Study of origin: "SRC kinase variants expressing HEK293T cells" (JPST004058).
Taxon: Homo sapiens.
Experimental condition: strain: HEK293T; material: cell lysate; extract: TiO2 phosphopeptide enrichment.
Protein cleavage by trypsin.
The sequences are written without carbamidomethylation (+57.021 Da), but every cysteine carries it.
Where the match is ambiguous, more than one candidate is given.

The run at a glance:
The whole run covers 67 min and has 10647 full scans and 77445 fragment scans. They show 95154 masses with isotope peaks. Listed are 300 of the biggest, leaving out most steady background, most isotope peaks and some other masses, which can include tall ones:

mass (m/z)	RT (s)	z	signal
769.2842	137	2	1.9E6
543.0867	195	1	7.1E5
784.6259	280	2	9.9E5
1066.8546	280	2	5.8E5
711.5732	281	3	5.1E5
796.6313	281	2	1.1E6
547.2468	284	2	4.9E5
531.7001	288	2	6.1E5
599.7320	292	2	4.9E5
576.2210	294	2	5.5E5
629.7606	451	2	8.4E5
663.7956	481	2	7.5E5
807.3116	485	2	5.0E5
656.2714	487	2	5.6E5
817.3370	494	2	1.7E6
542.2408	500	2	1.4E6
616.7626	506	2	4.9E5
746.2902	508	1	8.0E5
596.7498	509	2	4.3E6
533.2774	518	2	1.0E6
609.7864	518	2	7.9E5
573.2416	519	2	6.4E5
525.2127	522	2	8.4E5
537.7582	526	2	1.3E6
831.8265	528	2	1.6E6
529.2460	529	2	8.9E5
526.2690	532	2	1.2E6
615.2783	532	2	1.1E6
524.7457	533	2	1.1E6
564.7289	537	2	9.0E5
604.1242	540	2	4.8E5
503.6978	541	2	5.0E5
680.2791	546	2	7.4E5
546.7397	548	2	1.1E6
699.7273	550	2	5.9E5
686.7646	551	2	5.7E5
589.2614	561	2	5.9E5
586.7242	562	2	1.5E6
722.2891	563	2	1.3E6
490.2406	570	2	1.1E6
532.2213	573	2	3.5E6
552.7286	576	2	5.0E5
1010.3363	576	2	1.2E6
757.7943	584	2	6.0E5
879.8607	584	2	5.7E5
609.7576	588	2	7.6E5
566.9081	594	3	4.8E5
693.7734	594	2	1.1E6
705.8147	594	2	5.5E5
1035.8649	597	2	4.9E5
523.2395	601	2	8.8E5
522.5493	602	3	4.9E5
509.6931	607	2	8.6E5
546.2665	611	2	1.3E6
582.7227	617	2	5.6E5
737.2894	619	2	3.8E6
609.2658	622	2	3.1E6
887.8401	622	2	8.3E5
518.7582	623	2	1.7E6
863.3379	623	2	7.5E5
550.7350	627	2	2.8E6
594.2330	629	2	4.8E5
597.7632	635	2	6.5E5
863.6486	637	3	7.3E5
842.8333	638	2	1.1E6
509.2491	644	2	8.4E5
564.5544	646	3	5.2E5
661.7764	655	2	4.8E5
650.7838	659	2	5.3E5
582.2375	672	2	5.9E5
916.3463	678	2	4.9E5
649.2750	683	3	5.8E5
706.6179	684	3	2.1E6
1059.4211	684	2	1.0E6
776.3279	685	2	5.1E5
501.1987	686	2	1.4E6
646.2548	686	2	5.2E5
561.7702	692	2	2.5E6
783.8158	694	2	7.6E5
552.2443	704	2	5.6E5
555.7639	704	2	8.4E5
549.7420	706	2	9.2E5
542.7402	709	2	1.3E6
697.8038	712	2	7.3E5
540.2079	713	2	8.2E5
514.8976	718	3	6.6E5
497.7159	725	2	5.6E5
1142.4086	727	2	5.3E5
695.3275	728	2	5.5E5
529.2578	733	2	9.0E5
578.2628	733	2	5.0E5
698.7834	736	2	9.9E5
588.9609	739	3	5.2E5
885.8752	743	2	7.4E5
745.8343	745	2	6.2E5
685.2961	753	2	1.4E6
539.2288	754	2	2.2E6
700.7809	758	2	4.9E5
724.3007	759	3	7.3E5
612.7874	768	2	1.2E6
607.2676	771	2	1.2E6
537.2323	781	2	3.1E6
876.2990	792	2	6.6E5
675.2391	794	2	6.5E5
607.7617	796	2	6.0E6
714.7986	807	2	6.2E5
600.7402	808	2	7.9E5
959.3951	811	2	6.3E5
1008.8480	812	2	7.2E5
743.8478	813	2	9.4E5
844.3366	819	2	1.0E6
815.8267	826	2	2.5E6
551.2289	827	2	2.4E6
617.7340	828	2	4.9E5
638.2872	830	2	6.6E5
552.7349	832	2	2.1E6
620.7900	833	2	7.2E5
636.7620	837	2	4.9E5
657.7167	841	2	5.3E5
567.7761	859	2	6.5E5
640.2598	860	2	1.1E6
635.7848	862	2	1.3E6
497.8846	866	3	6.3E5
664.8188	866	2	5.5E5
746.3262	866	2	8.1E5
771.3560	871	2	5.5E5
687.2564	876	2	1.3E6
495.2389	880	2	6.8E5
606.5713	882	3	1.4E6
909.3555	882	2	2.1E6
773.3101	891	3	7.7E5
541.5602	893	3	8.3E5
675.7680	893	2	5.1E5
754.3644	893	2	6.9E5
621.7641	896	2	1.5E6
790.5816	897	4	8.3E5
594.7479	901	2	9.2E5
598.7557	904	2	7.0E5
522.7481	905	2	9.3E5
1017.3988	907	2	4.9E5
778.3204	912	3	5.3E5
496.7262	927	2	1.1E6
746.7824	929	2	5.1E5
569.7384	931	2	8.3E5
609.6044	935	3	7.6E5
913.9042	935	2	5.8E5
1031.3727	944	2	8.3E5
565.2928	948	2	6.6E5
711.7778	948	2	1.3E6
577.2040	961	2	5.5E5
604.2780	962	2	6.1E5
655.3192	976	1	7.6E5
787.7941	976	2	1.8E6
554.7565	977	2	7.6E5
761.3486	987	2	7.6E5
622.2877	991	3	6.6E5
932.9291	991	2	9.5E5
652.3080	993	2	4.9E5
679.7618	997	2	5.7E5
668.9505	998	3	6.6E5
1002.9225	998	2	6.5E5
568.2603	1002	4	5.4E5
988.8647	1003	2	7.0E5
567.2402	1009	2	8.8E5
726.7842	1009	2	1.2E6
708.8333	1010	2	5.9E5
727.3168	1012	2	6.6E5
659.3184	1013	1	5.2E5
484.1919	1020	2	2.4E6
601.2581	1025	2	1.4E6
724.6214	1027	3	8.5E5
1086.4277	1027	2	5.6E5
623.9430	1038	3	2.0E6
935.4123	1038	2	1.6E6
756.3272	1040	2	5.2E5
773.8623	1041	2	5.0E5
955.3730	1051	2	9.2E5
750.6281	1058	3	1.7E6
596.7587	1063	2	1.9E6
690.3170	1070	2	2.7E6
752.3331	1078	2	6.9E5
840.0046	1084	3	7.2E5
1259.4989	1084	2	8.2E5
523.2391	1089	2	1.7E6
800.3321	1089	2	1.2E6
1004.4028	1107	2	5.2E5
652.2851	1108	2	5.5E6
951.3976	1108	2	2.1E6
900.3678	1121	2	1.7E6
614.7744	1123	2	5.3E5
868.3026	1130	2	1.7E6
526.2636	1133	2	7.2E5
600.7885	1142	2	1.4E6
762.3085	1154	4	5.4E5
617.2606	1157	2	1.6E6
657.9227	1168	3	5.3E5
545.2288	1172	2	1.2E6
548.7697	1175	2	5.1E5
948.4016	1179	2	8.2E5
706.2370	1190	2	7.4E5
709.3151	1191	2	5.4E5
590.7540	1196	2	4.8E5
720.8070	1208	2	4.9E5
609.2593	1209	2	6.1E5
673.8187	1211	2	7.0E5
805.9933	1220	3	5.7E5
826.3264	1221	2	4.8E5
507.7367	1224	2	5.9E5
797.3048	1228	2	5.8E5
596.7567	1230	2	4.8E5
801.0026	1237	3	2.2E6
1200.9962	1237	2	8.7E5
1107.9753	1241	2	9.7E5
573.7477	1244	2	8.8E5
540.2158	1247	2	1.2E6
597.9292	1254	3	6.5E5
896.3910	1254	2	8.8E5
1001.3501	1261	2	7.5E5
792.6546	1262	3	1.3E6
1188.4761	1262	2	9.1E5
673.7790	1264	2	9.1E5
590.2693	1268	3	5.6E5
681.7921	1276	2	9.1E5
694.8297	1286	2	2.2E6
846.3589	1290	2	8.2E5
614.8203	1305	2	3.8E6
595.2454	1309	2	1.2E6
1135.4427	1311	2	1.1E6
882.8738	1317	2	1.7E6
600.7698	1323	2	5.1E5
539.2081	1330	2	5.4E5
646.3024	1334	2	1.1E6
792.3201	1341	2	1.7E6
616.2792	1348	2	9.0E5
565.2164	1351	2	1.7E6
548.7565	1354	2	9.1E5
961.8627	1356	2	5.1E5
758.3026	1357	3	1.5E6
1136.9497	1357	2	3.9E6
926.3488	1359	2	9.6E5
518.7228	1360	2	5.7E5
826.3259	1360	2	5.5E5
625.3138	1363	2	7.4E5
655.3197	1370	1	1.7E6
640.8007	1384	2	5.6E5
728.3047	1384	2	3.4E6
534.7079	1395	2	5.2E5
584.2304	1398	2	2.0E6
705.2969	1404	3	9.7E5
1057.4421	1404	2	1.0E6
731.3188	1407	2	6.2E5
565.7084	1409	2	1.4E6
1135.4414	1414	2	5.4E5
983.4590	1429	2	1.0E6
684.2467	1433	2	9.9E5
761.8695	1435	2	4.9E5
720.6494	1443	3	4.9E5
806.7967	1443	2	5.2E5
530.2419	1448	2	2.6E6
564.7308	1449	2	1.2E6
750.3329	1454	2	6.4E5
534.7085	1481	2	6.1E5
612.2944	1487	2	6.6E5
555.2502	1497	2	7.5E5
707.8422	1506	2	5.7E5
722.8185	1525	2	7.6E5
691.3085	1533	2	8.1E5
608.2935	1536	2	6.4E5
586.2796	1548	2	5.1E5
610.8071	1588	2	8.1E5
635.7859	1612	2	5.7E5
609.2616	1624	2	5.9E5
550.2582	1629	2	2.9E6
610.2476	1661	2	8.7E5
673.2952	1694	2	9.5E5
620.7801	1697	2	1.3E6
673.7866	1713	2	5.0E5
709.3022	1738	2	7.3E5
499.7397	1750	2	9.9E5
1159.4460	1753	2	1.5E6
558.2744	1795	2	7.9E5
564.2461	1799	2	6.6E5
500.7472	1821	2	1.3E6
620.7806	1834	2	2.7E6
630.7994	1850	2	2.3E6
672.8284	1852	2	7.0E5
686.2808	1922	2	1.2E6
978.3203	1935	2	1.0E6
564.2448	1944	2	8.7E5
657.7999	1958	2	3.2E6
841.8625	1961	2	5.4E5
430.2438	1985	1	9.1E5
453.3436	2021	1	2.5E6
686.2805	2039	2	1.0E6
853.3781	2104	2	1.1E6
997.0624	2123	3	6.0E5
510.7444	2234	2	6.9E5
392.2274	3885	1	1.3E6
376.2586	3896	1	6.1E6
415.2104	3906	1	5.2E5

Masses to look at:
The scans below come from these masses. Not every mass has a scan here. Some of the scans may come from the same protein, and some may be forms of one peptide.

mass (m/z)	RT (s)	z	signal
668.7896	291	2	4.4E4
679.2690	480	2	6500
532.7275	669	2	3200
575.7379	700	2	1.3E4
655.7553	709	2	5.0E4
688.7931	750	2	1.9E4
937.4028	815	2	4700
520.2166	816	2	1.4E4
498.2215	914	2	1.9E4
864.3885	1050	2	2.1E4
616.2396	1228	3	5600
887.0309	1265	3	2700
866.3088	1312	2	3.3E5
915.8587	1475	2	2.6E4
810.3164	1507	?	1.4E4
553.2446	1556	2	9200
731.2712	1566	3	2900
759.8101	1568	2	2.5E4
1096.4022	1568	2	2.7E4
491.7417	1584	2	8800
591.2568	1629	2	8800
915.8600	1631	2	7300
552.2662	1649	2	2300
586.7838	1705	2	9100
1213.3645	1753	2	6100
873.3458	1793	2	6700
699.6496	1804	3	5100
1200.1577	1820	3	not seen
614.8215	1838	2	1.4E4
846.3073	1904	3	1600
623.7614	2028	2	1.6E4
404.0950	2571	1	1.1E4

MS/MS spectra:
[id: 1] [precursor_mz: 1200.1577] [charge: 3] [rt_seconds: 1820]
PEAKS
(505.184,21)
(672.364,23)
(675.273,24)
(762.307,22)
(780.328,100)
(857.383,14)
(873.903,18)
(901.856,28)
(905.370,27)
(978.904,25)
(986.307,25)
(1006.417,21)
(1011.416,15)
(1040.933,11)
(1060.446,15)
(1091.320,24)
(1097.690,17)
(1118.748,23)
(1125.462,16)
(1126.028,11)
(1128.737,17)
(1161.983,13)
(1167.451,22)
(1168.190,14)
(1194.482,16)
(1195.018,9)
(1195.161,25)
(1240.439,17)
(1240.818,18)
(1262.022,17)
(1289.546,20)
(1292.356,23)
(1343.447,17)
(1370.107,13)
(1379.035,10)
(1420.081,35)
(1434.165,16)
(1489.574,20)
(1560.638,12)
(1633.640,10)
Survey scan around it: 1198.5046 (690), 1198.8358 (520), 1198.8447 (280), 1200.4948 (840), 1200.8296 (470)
Matches:
#1 SNDSTEQNLSDGTPMPDSYPTTPSSTDAATS(ph)ESK | very low
#2 SNDSTEQNLSDGTPMPDSYPTTPSSTDAATSES(ph)K | very low
#3 SNDSTEQNLSDGTPMPDSYPTTPSS(ph)TDAATSESK | very low
#4 SNDSTEQNLSDGTPMPDSYPTT(ph)PSSTDAATSESK | very low
Peak assignments for the first candidate:
- 505.184: b(5)
- 780.328: y(15)^2
- 905.370: y(17)^2
- 1011.416: y(19)^2
- 1125.462: y(21)^2
- 1167.451: y(22)-NH3^2
- 1194.482: prec-NH3^3
- 1262.022: y(24)^2
- 1370.107: y(27)-H3PO4^2
- 1560.638: b(15)-NH3

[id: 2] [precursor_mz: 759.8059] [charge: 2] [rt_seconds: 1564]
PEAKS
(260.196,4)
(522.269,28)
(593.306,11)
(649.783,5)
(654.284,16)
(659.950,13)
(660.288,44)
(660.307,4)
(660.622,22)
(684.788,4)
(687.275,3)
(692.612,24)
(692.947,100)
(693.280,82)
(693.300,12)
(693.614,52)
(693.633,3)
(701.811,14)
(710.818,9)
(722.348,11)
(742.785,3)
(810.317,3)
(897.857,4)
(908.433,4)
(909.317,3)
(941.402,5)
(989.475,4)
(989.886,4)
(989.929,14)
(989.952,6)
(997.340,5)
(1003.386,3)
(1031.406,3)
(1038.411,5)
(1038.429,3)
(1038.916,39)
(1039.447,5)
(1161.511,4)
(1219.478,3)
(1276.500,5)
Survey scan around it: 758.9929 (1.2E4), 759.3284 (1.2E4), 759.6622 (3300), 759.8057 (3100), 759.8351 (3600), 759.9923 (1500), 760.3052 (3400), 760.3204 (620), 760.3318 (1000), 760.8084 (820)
Matches:
#1 NQGGSS(ph)WEAPYSR | low
#2 NQGGS(ph)SWEAPYSR | very low
Peak assignments for the first candidate:
- 522.269: y(4)
- 593.306: y(5)
- 710.818: prec-H3PO4^2
- 722.348: y(6)
- 908.433: y(7)
- 997.340: b(9)
- 1219.478: y(10)
- 1276.500: y(11)

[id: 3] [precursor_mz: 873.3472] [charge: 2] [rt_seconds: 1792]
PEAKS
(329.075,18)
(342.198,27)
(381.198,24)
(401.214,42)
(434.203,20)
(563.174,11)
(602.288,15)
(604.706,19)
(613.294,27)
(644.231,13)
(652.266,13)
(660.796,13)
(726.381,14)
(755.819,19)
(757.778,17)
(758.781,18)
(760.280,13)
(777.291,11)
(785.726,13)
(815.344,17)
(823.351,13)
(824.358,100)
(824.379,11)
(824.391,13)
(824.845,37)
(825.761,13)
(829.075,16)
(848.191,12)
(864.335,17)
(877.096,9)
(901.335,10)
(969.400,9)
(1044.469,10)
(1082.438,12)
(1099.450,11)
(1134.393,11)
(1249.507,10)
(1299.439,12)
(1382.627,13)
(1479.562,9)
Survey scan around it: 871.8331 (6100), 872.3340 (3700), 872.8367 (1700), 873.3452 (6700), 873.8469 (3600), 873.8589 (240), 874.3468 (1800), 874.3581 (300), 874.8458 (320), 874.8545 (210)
Matches:
#1 HELS(ph)TEY(ph)IPDPER | moderate
#2 HELST(ph)EY(ph)IPDPER | very low
Peak assignments for the first candidate:
- 401.214: y(3)
- 613.294: y(5)
- 726.381: y(6)
- 755.819: y(12)-H3PO4^2
- 777.291: b(6)
- 824.358: prec-H3PO4^2
- 864.335: prec-H2O^2
- 969.400: y(7)
- 1479.562: y(11)

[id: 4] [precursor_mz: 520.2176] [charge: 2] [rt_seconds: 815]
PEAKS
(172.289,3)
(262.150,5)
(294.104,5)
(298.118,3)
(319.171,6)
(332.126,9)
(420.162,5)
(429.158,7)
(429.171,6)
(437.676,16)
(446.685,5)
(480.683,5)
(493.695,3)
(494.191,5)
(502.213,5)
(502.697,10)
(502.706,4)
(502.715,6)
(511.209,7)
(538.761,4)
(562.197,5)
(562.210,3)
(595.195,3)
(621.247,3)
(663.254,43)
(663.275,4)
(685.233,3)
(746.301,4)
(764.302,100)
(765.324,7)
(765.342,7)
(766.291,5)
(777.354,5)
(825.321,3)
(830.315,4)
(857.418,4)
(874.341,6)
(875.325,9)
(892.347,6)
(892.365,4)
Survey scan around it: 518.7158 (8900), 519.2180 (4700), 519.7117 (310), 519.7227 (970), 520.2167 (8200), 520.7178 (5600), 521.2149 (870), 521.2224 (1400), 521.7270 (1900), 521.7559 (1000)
Matches:
#1 FQTTY(ph)GSR | very high
Peak assignments:
- 262.150: y(2)
- 319.171: y(3)
- 332.126: y(5)^2
- 437.676: y(7)-H2O^2
- 446.685: y(7)^2
- 511.209: prec-H2O^2
- 562.197: y(4)
- 663.254: y(5)
- 746.301: y(6)-H2O
- 764.302: y(6)
- 874.341: y(7)-H2O
- 875.325: y(7)-NH3
- 892.347: y(7)

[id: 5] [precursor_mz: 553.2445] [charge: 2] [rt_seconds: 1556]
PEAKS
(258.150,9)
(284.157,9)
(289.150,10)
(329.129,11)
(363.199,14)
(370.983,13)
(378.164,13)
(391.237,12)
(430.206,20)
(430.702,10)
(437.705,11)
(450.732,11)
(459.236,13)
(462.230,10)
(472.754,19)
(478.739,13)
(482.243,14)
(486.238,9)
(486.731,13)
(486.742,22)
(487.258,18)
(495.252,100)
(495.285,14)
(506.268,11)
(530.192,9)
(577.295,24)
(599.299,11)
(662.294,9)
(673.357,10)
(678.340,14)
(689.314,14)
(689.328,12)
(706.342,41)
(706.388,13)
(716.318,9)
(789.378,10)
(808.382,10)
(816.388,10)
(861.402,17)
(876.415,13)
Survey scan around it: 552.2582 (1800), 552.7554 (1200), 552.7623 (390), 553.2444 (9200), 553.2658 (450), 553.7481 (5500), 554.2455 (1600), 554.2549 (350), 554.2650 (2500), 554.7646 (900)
Matches:
#1 KYVDAETS(ph)L | moderate
#2 KYVDAET(ph)SL | very low
Peak assignments for the first candidate:
- 289.150: b(5)^2
- 378.164: int(YVD)
- 391.237: b(3)
- 506.268: b(4)
- 577.295: b(5)
- 689.314: b(6)-NH3
- 706.342: b(6)
- 789.378: b(7)-H2O
- 876.415: b(8)-H3PO4

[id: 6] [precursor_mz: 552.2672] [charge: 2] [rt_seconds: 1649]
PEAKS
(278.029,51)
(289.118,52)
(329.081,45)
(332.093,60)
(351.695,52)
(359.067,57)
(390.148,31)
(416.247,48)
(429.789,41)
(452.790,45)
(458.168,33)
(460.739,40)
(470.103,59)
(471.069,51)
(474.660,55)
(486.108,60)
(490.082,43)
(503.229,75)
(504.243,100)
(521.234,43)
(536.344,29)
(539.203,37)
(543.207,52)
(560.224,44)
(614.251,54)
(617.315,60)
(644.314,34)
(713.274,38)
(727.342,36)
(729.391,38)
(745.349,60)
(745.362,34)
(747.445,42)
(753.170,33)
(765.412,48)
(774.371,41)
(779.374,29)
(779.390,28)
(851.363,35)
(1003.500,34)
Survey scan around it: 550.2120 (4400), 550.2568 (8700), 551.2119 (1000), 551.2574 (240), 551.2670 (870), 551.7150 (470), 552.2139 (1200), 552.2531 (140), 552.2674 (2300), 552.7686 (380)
Matches:
#1 LY(ph)TTMPVAK | very low
#2 LYT(ph)TMPVAK | very low
#3 LYTT(ph)MPVAK | very low
Peak assignments for the first candidate:
- 458.168: b(3)
- 729.391: y(7)-H2O

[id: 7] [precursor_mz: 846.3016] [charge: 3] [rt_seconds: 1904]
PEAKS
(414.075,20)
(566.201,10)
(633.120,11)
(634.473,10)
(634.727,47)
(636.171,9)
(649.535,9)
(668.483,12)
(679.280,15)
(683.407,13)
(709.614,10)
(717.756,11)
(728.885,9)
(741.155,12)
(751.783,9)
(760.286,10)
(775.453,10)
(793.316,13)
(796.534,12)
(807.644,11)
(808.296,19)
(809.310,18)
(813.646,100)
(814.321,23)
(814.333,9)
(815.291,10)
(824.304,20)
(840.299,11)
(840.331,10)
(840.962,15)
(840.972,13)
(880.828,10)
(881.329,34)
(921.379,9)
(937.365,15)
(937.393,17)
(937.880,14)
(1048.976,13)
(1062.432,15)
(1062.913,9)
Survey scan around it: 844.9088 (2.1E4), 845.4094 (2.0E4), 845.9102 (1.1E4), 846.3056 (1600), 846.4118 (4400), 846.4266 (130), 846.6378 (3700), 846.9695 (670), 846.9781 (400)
Matches:
#1 S(ph)MDSYLNQSYGMDNHSGGGGGS(ph)R | very low
#2 S(ph)MDSYLNQSYGMDNHS(ph)GGGGGSR | very low
#3 S(ph)MDSYLNQSY(ph)GMDNHSGGGGGSR | very low
#4 SMDS(ph)YLNQSYGMDNHSGGGGGS(ph)R | very low
Peak assignments for the first candidate:
- 414.075: b(3)
- 566.201: b(5)-H3PO4
- 634.727: y(13)^2
- 679.280: b(6)-H3PO4
- 793.316: b(7)-H3PO4
- 813.646: prec-H3PO4^3
- 815.291: y(16)-NH3^2
- 840.299: prec-H2O^3
- 880.828: y(17)^2
- 921.379: b(8)-H3PO4
- 937.365: y(18)^2
- 1062.432: y(20)^2

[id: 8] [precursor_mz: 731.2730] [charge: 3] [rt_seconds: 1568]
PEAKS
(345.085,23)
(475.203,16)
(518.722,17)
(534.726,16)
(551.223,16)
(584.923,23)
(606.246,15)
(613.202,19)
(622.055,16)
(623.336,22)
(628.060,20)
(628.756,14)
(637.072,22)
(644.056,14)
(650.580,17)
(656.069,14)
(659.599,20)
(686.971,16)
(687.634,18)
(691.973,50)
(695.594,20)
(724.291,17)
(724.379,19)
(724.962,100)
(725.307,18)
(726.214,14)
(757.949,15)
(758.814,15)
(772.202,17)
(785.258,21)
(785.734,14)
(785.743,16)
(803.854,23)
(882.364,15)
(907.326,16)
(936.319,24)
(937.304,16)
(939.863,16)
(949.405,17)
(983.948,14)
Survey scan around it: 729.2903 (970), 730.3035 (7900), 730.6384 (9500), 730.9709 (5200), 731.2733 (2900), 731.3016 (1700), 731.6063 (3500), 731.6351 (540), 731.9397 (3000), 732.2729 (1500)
Matches:
#1 LHCIVTY(ph)CEY(ph)CQEEK | high
Peak assignments:
- 475.203: b(7)-H2O^2
- 613.202: y(8)^2
- 623.336: b(5)
- 628.756: b(9)^2
- 724.379: b(6)
- 936.319: y(6)
- 949.405: b(7)-H2O

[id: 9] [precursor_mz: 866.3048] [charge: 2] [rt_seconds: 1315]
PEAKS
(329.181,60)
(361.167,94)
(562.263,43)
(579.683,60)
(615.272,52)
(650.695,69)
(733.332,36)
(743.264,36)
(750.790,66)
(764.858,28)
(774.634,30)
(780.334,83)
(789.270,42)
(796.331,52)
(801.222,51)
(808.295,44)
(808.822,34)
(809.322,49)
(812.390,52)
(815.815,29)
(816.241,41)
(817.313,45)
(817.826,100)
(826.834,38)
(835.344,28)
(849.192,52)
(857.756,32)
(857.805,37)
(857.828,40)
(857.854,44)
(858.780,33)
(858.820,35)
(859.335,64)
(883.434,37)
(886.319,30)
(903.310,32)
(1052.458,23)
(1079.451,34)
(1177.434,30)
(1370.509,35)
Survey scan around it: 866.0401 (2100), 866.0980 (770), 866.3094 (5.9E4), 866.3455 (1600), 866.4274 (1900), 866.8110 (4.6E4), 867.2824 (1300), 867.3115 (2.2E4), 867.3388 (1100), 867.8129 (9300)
Matches:
#1 HGS(ph)Y(ph)EDAVHSGALND | high
Peak assignments:
- 329.181: int(SGAL)
- 361.167: y(3)
- 650.695: b(11)^2
- 750.790: b(14)-H3PO4^2
- 789.270: y(14)-NH3^2
- 812.390: y(8)
- 817.313: prec-H3PO4^2
- 849.192: b(6)
- 857.805: prec-NH3^2
- 883.434: y(9)
- 1370.509: y(12)

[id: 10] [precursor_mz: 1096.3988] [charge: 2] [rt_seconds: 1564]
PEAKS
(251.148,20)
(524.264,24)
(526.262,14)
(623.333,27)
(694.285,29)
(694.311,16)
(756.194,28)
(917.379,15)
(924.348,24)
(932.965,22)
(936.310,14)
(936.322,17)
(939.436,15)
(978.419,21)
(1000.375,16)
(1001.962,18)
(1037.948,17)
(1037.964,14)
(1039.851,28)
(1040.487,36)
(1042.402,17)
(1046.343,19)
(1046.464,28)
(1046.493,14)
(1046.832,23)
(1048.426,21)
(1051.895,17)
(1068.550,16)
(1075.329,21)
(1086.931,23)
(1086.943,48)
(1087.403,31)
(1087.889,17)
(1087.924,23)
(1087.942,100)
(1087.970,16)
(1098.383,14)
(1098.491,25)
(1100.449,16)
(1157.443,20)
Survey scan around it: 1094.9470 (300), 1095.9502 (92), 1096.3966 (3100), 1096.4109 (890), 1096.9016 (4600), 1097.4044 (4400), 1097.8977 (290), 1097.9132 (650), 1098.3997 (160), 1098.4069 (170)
Matches:
#1 LHCIVTY(ph)CEY(ph)CQEEK | moderate
#2 LHCIVT(ph)YCEY(ph)CQEEK | very low
Peak assignments for the first candidate:
- 251.148: b(2)
- 524.264: b(4)
- 623.333: b(5)
- 936.322: y(6)
- 1039.851: y(14)^2
- 1087.403: prec-H2O^2
- 1087.889: prec-NH3^2

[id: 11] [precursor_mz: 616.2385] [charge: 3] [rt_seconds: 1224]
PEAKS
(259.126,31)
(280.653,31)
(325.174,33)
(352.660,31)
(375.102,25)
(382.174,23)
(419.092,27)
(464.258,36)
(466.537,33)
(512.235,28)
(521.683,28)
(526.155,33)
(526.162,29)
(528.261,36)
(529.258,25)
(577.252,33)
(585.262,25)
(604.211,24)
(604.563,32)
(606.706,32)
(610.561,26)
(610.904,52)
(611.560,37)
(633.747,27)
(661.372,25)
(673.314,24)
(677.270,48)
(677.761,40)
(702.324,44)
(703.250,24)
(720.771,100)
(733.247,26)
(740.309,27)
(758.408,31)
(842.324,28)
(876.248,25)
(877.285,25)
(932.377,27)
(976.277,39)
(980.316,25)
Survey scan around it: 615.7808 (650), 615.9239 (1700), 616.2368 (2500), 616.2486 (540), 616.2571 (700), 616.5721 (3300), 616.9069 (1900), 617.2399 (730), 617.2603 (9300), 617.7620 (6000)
Matches:
#1 ENYSSY(ph)SSFSSPHM(ox)K | high
Peak assignments:
- 512.235: y(9)^2
- 528.261: y(4)
- 610.561: prec-NH3^3
- 633.747: y(10)^2
- 677.270: y(11)^2
- 702.324: y(6)
- 720.771: y(12)^2
- 980.316: b(8)-H2O

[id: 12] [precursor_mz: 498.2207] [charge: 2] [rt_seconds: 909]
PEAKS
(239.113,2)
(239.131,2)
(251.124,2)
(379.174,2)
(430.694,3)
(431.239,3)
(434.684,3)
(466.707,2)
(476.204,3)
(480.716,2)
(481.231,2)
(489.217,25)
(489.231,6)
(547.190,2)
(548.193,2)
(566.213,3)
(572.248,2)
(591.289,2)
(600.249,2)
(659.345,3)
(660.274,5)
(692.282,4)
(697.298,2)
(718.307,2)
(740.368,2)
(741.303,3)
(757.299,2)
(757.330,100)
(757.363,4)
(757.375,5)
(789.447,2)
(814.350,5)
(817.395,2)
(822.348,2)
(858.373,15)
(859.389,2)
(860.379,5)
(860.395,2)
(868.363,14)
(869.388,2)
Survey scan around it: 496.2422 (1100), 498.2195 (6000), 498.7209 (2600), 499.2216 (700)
Matches:
#1 HTPLY(ph)ER | very high
Peak assignments:
- 239.113: b(2)
- 379.174: y(5)^2
- 431.239: b(4)-H2O
- 489.217: prec-H2O^2
- 547.190: y(3)
- 660.274: y(4)
- 692.282: b(5)
- 757.330: y(5)
- 858.373: y(6)

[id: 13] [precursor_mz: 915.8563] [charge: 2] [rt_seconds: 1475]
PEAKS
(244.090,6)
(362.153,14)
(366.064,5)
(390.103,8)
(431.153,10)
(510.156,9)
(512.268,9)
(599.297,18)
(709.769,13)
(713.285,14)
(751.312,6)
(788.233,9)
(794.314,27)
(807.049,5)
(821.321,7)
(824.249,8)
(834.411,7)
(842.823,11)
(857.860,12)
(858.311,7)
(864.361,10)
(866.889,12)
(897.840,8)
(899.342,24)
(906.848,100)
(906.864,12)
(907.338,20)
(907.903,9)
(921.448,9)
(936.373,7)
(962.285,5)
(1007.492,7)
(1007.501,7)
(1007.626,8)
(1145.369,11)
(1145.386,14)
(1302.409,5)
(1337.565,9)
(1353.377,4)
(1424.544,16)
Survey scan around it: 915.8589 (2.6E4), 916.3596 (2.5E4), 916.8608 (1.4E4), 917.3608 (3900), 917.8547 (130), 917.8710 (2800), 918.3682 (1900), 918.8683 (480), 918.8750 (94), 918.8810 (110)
Matches:
#1 ENYSSY(ph)SSFSSPHMK | low
Peak assignments:
- 244.090: b(2)
- 512.268: y(4)
- 599.297: y(5)
- 794.314: y(13)^2
- 824.249: b(6)
- 842.823: y(14)-NH3^2
- 906.848: prec-H2O^2
- 907.338: prec-NH3^2
- 1145.386: b(9)
- 1302.409: b(11)-NH3
- 1424.544: y(12)

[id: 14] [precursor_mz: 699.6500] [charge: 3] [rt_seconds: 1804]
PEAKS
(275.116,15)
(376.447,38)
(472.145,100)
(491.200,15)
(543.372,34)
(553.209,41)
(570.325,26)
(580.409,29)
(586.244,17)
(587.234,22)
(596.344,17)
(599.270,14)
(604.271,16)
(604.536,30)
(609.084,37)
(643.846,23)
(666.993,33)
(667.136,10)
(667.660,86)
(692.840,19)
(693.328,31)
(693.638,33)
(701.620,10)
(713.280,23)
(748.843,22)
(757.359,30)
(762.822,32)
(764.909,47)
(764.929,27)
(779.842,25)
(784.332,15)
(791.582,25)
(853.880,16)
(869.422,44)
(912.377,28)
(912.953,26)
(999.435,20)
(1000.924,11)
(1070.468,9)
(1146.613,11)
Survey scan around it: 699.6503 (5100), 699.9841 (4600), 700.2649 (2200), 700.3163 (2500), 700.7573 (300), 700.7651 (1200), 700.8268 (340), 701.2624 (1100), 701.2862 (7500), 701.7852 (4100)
Matches:
#1 VY(ph)ELQASRVSS(ph)DVIDQK | low
#2 VY(ph)ELQASRVS(ph)SDVIDQK | very low
#3 VY(ph)ELQAS(ph)RVSSDVIDQK | very low
Peak assignments for the first candidate:
- 472.145: b(3)
- 643.846: y(12)-H3PO4^2
- 666.993: prec-H3PO4^3
- 692.840: y(12)^2
- 693.638: prec-H2O^3
- 713.280: b(5)
- 748.843: b(13)-H3PO4^2
- 784.332: b(6)
- 869.422: y(15)-NH3^2
- 999.435: y(16)^2
- 1070.468: y(9)

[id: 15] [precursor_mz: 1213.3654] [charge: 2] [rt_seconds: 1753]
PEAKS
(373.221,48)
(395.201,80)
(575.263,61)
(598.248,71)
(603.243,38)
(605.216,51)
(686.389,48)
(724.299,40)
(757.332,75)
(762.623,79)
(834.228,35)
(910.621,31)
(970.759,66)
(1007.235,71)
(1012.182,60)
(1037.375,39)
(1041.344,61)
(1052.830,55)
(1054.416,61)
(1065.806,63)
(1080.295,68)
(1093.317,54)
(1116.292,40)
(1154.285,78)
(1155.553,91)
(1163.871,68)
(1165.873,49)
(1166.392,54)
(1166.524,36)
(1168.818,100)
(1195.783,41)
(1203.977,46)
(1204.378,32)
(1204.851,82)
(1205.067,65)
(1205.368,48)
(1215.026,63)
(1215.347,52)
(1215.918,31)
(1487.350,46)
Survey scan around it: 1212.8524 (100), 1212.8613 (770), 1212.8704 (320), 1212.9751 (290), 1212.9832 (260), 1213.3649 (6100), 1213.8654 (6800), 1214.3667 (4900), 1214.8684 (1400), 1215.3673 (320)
Matches: not identified

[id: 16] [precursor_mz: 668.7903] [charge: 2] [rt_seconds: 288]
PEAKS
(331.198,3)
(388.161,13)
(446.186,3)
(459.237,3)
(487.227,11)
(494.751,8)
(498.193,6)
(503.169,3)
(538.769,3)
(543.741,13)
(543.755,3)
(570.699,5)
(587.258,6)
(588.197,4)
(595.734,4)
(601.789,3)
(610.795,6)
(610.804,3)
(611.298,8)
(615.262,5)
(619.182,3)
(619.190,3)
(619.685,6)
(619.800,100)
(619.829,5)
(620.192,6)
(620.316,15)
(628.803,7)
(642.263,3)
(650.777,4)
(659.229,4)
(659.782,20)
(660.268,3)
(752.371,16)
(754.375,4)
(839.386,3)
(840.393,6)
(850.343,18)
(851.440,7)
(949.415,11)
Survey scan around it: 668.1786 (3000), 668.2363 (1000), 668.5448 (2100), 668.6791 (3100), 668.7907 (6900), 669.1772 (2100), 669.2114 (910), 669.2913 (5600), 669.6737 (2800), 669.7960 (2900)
Matches:
#1 YSHVSQHS(ph)PSK | high
Peak assignments:
- 331.198: y(3)
- 388.161: b(3)
- 459.237: a(4)
- 487.227: b(4)
- 494.751: y(9)-H3PO4^2
- 498.193: y(4)
- 543.741: y(9)^2
- 587.258: y(10)^2
- 595.734: b(10)^2
- 619.800: prec-H3PO4^2
- 659.782: prec-H2O^2
- 660.268: prec-NH3^2
- 752.371: y(7)-H3PO4
- 839.386: b(7)
- 850.343: y(7)
- 851.440: y(8)-H3PO4
- 949.415: y(8)

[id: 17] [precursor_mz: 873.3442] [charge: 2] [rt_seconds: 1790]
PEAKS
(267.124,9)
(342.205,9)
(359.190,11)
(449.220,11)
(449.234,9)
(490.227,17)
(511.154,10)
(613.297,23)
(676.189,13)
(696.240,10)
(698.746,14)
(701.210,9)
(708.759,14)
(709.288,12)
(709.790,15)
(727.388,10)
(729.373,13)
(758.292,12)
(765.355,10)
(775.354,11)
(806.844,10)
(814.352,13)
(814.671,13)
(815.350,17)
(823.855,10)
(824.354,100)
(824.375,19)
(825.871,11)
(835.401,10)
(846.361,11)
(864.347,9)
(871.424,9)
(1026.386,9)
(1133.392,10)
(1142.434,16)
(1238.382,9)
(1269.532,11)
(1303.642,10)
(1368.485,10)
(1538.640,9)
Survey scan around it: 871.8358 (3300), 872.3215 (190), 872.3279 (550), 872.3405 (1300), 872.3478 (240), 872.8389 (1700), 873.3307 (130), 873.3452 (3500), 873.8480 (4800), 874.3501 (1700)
Matches:
#1 HELS(ph)TEY(ph)IPDPER | low
#2 HELST(ph)EY(ph)IPDPER | very low
#3 HELS(ph)T(ph)EYIPDPER | very low
Peak assignments for the first candidate:
- 449.220: b(4)-H3PO4
- 613.297: y(5)
- 824.354: prec-H3PO4^2
- 864.347: prec-H2O^2
- 1133.392: b(8)

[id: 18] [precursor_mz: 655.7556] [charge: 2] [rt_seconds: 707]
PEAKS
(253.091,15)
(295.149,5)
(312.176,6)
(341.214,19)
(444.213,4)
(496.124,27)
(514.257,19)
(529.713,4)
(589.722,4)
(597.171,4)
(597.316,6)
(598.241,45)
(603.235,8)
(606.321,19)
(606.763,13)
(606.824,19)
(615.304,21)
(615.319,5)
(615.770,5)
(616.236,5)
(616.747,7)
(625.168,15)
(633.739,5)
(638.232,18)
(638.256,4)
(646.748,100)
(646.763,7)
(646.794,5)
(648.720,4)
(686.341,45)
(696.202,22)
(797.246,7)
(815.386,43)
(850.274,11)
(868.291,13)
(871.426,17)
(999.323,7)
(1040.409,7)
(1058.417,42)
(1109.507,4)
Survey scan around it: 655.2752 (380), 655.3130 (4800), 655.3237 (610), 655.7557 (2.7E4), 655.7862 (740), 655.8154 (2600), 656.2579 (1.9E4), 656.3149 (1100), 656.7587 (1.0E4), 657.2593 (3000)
Matches:
#1 DHY(ph)EATAMHR | very high
Peak assignments:
- 253.091: b(2)
- 295.149: y(2)-NH3
- 312.176: y(2)
- 496.124: b(3)
- 514.257: y(4)
- 529.713: y(8)^2
- 589.722: y(9)-NH3^2
- 597.171: a(4)
- 598.241: y(9)^2
- 606.763: prec-H3PO4^2
- 615.304: y(5)
- 625.168: b(4)
- 646.748: prec-H2O^2
- 686.341: y(6)
- 696.202: b(5)
- 797.246: b(6)
- 815.386: y(7)
- 850.274: b(7)-H2O
- 868.291: b(7)
- 999.323: b(8)
- 1040.409: y(8)-H2O
- 1058.417: y(8)

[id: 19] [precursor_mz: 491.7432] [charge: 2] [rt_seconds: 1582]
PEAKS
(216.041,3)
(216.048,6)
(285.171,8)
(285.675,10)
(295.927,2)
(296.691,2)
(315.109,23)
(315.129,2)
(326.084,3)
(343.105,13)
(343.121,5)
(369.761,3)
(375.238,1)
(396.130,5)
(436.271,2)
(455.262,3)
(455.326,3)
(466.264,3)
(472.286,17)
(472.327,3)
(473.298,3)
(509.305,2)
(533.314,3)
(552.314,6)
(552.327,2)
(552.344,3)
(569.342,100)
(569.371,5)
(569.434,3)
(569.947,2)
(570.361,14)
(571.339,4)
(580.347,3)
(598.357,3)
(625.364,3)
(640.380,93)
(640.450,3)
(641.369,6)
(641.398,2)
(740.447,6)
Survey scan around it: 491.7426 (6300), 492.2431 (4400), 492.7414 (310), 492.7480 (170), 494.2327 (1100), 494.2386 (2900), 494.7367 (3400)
Matches:
#1 Y(ph)VAPPSLR | very high
Peak assignments:
- 216.041: a(1)
- 285.171: y(5)^2
- 315.109: a(2)
- 343.105: b(2)
- 375.238: y(3)
- 396.130: b(3)-H2O
- 455.262: y(4)-NH3
- 472.286: y(4)
- 552.314: y(5)-NH3
- 569.342: y(5)
- 640.380: y(6)

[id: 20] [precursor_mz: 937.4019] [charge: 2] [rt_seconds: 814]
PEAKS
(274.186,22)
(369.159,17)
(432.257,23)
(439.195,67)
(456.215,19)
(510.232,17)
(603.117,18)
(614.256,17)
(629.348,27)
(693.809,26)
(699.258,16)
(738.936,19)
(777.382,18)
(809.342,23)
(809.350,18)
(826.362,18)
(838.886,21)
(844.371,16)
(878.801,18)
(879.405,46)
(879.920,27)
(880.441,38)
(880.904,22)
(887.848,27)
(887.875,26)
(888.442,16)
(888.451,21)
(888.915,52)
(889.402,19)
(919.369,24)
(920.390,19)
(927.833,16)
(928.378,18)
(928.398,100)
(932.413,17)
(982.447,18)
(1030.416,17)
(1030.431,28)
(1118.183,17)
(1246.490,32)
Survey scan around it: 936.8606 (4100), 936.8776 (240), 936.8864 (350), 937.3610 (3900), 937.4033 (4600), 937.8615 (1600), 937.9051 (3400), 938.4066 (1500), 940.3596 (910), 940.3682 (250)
Matches:
#1 QQQAATSESSQS(ph)EASVR | low
#2 QQQAATSESS(ph)QSEASVR | very low
#3 QQQAATSES(ph)SQSEASVR | very low
#4 QQQAATSESSQSEAS(ph)VR | very low
Peak assignments for the first candidate:
- 274.186: y(2)
- 432.257: y(4)
- 439.195: b(4)-NH3
- 456.215: b(4)
- 510.232: b(5)-NH3
- 809.342: y(15)^2
- 826.362: b(8)-H2O
- 844.371: b(8)
- 928.398: prec-H2O^2
- 1030.416: y(9)
- 1246.490: y(11)

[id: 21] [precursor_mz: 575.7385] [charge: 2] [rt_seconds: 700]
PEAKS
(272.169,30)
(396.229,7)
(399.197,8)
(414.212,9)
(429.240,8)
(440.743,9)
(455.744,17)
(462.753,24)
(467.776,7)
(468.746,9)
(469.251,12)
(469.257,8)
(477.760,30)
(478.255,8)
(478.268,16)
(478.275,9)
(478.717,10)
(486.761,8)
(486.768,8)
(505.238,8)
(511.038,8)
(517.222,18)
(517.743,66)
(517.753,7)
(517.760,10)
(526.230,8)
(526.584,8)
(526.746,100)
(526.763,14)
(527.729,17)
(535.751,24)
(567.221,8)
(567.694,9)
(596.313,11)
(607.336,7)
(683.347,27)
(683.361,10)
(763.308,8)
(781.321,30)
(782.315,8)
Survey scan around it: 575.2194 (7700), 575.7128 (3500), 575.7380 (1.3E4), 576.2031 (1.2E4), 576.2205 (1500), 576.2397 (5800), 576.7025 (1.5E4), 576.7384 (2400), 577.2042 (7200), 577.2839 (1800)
Matches:
#1 RS(ph)TSLSS(ph)PR | very low
#2 RSTS(ph)LSS(ph)PR | very low
#3 RSTSLS(ph)S(ph)PR | very low
#4 RST(ph)SLSS(ph)PR | very low
Peak assignments for the first candidate:
- 272.169: y(2)
- 414.212: b(4)-H3PO4
- 526.746: prec-H3PO4^2
- 567.221: prec-NH3^2
- 781.321: b(7)-H3PO4

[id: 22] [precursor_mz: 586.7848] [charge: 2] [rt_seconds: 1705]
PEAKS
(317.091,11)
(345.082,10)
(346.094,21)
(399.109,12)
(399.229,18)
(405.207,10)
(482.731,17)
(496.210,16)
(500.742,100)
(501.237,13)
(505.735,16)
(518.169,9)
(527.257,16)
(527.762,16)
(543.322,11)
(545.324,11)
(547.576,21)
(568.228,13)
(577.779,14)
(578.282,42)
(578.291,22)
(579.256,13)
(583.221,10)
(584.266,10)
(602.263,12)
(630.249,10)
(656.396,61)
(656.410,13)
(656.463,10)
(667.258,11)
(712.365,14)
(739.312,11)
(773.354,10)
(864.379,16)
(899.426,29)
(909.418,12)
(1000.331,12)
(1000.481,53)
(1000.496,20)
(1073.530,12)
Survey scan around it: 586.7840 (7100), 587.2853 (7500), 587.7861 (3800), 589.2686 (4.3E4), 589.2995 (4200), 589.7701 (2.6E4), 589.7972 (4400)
Matches:
#1 TATY(ph)LPEVAK | high
Peak assignments:
- 317.091: int(TY(ph)-CO)
- 345.082: int(TY(ph))
- 500.742: y(8)^2
- 527.257: y(9)-H2O^2
- 527.762: y(9)-H2O^2 M+1
- 543.322: y(5)
- 577.779: prec-H2O^2
- 578.282: prec-NH3^2
- 602.263: a(5)
- 630.249: b(5)
- 656.396: y(6)
- 899.426: y(7)
- 1000.481: y(8)

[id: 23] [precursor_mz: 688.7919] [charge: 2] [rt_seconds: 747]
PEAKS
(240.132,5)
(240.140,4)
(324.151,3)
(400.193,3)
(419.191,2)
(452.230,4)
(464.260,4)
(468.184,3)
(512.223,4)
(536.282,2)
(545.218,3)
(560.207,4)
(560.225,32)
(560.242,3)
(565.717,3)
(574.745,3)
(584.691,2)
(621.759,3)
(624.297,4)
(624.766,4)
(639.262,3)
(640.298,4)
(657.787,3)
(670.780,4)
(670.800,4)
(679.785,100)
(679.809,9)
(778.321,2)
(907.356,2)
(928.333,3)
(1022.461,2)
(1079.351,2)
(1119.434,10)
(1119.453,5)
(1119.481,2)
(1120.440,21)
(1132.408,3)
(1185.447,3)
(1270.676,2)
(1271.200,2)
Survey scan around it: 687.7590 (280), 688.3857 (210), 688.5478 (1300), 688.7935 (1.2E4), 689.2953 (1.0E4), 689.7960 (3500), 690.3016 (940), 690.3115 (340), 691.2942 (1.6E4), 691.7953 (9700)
Matches:
#1 EKPDEY(ph)VSSSR | high
Peak assignments:
- 240.132: b(2)-H2O
- 419.191: y(4)-NH3
- 560.225: y(9)^2
- 679.785: prec-H2O^2
- 778.321: y(6)
- 907.356: y(7)
- 1119.434: y(9)
- 1185.447: b(10)-NH3

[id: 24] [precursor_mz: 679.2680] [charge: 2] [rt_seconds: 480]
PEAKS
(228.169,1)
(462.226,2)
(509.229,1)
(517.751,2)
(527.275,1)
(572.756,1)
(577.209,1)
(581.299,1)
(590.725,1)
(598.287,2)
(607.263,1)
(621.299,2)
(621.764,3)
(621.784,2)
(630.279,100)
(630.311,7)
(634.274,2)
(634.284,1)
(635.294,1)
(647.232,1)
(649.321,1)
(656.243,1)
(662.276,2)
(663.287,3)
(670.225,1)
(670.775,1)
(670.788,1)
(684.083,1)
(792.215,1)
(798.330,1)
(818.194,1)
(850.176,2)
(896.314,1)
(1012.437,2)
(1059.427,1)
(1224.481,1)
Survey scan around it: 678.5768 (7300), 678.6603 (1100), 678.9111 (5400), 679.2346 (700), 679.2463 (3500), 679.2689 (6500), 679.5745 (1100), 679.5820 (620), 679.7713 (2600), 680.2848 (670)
Matches:
#1 GS(ph)RVDGEDEEGK | low
Peak assignments:
- 462.226: y(4)
- 577.209: b(5)-H2O
- 630.279: prec-H3PO4^2
- 798.330: b(8)-H3PO4
- 896.314: b(8)

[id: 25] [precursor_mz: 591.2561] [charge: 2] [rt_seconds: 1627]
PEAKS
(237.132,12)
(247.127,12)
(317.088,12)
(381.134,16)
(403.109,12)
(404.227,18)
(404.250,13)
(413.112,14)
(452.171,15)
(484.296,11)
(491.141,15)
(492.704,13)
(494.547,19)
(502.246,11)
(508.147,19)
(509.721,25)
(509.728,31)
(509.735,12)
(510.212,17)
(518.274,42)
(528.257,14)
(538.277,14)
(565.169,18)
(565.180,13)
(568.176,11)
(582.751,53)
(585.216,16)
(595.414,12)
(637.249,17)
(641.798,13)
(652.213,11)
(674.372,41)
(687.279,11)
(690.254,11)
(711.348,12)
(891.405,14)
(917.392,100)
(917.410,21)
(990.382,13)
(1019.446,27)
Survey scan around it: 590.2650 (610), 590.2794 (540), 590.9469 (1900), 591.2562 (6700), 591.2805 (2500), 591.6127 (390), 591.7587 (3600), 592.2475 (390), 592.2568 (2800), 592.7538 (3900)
Matches:
#1 YTY(ph)GVNAWK | very high
Peak assignments:
- 404.227: y(3)
- 508.147: b(3)
- 509.721: y(8)^2
- 518.274: y(4)
- 565.169: b(4)
- 582.751: prec-NH3^2
- 674.372: y(6)
- 917.392: y(7)

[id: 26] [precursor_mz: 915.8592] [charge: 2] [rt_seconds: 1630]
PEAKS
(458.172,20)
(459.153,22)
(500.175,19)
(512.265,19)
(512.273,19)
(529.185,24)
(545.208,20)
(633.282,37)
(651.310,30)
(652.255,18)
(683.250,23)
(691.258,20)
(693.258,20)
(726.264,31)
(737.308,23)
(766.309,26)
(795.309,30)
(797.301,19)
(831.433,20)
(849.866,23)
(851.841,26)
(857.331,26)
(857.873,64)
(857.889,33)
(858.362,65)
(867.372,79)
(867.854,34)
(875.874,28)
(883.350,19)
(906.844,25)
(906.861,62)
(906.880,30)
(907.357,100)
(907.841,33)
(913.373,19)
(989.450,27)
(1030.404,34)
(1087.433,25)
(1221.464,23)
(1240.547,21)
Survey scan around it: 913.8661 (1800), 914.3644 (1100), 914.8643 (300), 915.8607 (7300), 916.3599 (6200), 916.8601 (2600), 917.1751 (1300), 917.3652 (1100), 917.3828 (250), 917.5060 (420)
Matches:
#1 ENYSSYSSFSS(ph)PHMK | moderate
#2 ENYSSYSSFS(ph)SPHMK | very low
Peak assignments for the first candidate:
- 512.265: y(4)
- 726.264: b(6)-H2O
- 766.309: y(6)
- 906.844: prec-H2O^2
- 907.357: prec-NH3^2
- 913.373: y(7)
- 989.450: y(9)-H3PO4
- 1087.433: y(9)
- 1221.464: b(11)-H3PO4

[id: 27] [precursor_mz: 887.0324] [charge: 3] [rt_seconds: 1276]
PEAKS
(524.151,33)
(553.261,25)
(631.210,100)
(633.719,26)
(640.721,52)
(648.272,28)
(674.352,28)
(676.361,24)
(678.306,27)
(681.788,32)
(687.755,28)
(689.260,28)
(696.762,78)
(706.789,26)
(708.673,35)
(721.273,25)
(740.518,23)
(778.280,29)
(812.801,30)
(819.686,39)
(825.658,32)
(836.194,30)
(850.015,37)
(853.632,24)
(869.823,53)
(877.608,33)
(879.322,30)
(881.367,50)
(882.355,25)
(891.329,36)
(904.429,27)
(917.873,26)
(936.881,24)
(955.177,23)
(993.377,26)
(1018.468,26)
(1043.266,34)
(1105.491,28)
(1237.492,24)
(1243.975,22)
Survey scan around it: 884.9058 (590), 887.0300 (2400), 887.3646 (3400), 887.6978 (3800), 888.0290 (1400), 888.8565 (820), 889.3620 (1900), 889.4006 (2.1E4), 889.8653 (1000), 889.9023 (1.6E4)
Matches:
#1 NASEDNHSENTLY(ph)SNDNGSNLQR | low
#2 NASEDNHSENTLYS(ph)NDNGSNLQR | very low
Peak assignments for the first candidate:
- 648.272: b(12)-NH3^2
- 674.352: y(6)
- 778.280: b(13)^2
- 812.801: b(14)-H2O^2
- 869.823: b(15)-H2O^2
- 881.367: prec-NH3^3
- 993.377: b(17)^2
- 1237.492: y(21)^2

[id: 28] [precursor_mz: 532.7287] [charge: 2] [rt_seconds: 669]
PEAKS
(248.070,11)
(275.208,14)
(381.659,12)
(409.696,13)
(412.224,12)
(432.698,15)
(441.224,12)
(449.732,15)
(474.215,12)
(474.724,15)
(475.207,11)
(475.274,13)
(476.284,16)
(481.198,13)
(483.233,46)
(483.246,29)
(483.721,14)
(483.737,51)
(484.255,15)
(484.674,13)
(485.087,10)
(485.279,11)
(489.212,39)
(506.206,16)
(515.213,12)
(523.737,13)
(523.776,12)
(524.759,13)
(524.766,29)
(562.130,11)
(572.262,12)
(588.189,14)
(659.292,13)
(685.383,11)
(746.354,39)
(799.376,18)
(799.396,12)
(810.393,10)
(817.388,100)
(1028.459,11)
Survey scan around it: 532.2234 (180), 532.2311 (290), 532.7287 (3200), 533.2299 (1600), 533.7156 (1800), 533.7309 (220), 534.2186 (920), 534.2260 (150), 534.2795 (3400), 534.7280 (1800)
Matches:
#1 SCAY(ph)LDKK | very high
Peak assignments:
- 248.070: b(2)
- 275.208: y(2)
- 483.737: prec-H3PO4^2
- 489.212: y(7)^2
- 588.189: int(CAY(ph)L)
- 746.354: y(5)
- 799.376: y(6)-H2O
- 817.388: y(6)

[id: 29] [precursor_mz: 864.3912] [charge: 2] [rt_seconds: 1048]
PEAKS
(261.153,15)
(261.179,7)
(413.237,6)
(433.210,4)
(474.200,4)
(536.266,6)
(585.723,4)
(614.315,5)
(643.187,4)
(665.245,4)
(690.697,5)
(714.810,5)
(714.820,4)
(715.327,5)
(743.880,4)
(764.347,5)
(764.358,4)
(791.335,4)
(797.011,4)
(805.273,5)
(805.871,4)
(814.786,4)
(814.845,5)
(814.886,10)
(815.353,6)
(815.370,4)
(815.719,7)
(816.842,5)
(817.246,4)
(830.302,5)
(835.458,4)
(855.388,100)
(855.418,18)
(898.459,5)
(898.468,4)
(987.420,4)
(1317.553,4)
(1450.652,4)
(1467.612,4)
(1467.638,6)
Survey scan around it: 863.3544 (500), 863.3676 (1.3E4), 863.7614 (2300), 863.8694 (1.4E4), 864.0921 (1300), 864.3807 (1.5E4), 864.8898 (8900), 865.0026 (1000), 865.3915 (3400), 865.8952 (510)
Matches:
#1 EAVLSNQRPGY(ph)GDNK | very high
Peak assignments:
- 261.153: y(2)
- 413.237: b(4)
- 433.210: y(4)
- 614.315: b(6)
- 714.820: y(12)^2
- 715.327: y(12)^2 M+1
- 764.347: y(13)^2
- 791.335: b(14)^2
- 830.302: y(7)
- 855.388: prec-H2O^2
- 898.468: b(8)
- 1467.638: b(13)

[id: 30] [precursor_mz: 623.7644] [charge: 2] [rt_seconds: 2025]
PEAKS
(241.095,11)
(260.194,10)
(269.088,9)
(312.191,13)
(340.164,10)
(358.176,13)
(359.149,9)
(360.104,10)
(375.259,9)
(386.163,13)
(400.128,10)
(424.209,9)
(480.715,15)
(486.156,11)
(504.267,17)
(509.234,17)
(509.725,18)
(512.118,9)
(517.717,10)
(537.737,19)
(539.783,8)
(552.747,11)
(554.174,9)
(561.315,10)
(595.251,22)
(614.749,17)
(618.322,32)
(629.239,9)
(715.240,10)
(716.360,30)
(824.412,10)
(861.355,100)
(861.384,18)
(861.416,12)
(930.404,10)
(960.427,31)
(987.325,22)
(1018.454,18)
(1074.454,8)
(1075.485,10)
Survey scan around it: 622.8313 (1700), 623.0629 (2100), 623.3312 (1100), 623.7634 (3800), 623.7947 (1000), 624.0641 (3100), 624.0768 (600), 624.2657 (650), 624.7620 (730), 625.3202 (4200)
Matches: not identified

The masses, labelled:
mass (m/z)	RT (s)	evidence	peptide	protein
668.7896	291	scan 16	YSHVSQHS(ph)PSK	PDCD11
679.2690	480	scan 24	GS(ph)RVDGEDEEGK (uncertain)	AKAP8L, if the peptide is right
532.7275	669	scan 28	SCAY(ph)LDKK	PPIL2
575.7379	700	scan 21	RS(ph)TSLSS(ph)PR (site uncertain)	TOPORS
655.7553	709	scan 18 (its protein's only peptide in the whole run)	DHY(ph)EATAMHR	PSMD10 (rests on one peptide)
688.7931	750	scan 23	EKPDEY(ph)VSSSR	BICRA
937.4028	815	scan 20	QQQAATSESSQS(ph)EASVR (site uncertain)	HUWE1
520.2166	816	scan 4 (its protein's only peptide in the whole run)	FQTTY(ph)GSR	VAMP7 (rests on one peptide)
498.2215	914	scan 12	HTPLY(ph)ER	FAM120A (or a close relative)
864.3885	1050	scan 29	EAVLSNQRPGY(ph)GDNK	HOXB9
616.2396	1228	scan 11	ENYSSY(ph)SSFSSPHM(ox)K	ZNF326
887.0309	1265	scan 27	NASEDNHSENTLY(ph)SNDNGSNLQR (only a guess)	SRFBP1, if the peptide is right
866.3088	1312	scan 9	HGS(ph)Y(ph)EDAVHSGALND	TCP1
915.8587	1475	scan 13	ENYSSY(ph)SSFSSPHMK (only a guess)	ZNF326, if the peptide is right
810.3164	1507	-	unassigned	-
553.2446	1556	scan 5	KYVDAETS(ph)L (site uncertain)	SLC4A7 (or a close relative)
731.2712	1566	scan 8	LHCIVTY(ph)CEY(ph)CQEEK	ZMYM2
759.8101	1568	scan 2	NQGGSS(ph)WEAPYSR (site uncertain)	ZNF326
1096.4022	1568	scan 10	LHCIVTY(ph)CEY(ph)CQEEK (site uncertain)	ZMYM2
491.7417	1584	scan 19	Y(ph)VAPPSLR	CAD
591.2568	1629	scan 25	YTY(ph)GVNAWK	ZMYM2
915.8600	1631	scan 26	ENYSSYSSFSS(ph)PHMK (uncertain)	ZNF326, if the peptide is right
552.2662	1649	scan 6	LY(ph)TTMPVAK (only a guess)	EIF3L, if the peptide is right
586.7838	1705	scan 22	TATY(ph)LPEVAK	AMMECR1 (or a close relative)
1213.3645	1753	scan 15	unassigned	-
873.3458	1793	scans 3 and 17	HELS(ph)TEY(ph)IPDPER (site uncertain)	PDCD11
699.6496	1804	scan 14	VY(ph)ELQASRVSS(ph)DVIDQK (site uncertain)	EIF3L
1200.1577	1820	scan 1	SNDSTEQNLSDGTPMPDSYPTTPSSTDAATS(ph)ESK (only a guess)	HUWE1, if the peptide is right
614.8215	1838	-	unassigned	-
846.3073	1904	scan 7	S(ph)MDSYLNQSYGMDNHSGGGGGS(ph)R (only a guess)	ZNF326, if the peptide is right
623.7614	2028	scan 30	unassigned	-
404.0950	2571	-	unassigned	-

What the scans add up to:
- Scans 2 and 11: 2 peptides of DBIRD complex subunit ZNF326 (ZNF326, Q5BKZ1). These scans cover residues 126-138 and 152-166 of its 582 residues. Scans 7, 13 and 26 may belong here too.
- Scans 3 and 16: 2 peptides of Protein RRP5 homolog (PDCD11, Q14690). These scans cover residues 572-584 and 1353-1363 of its 1871 residues. Scan 17 may belong here too.
- Scans 8, 10 and 25: 2 peptides of Zinc finger MYM-type protein 2 (ZMYM2, Q9UBW7). These scans cover residues 674-688 and 1072-1080 of its 1377 residues.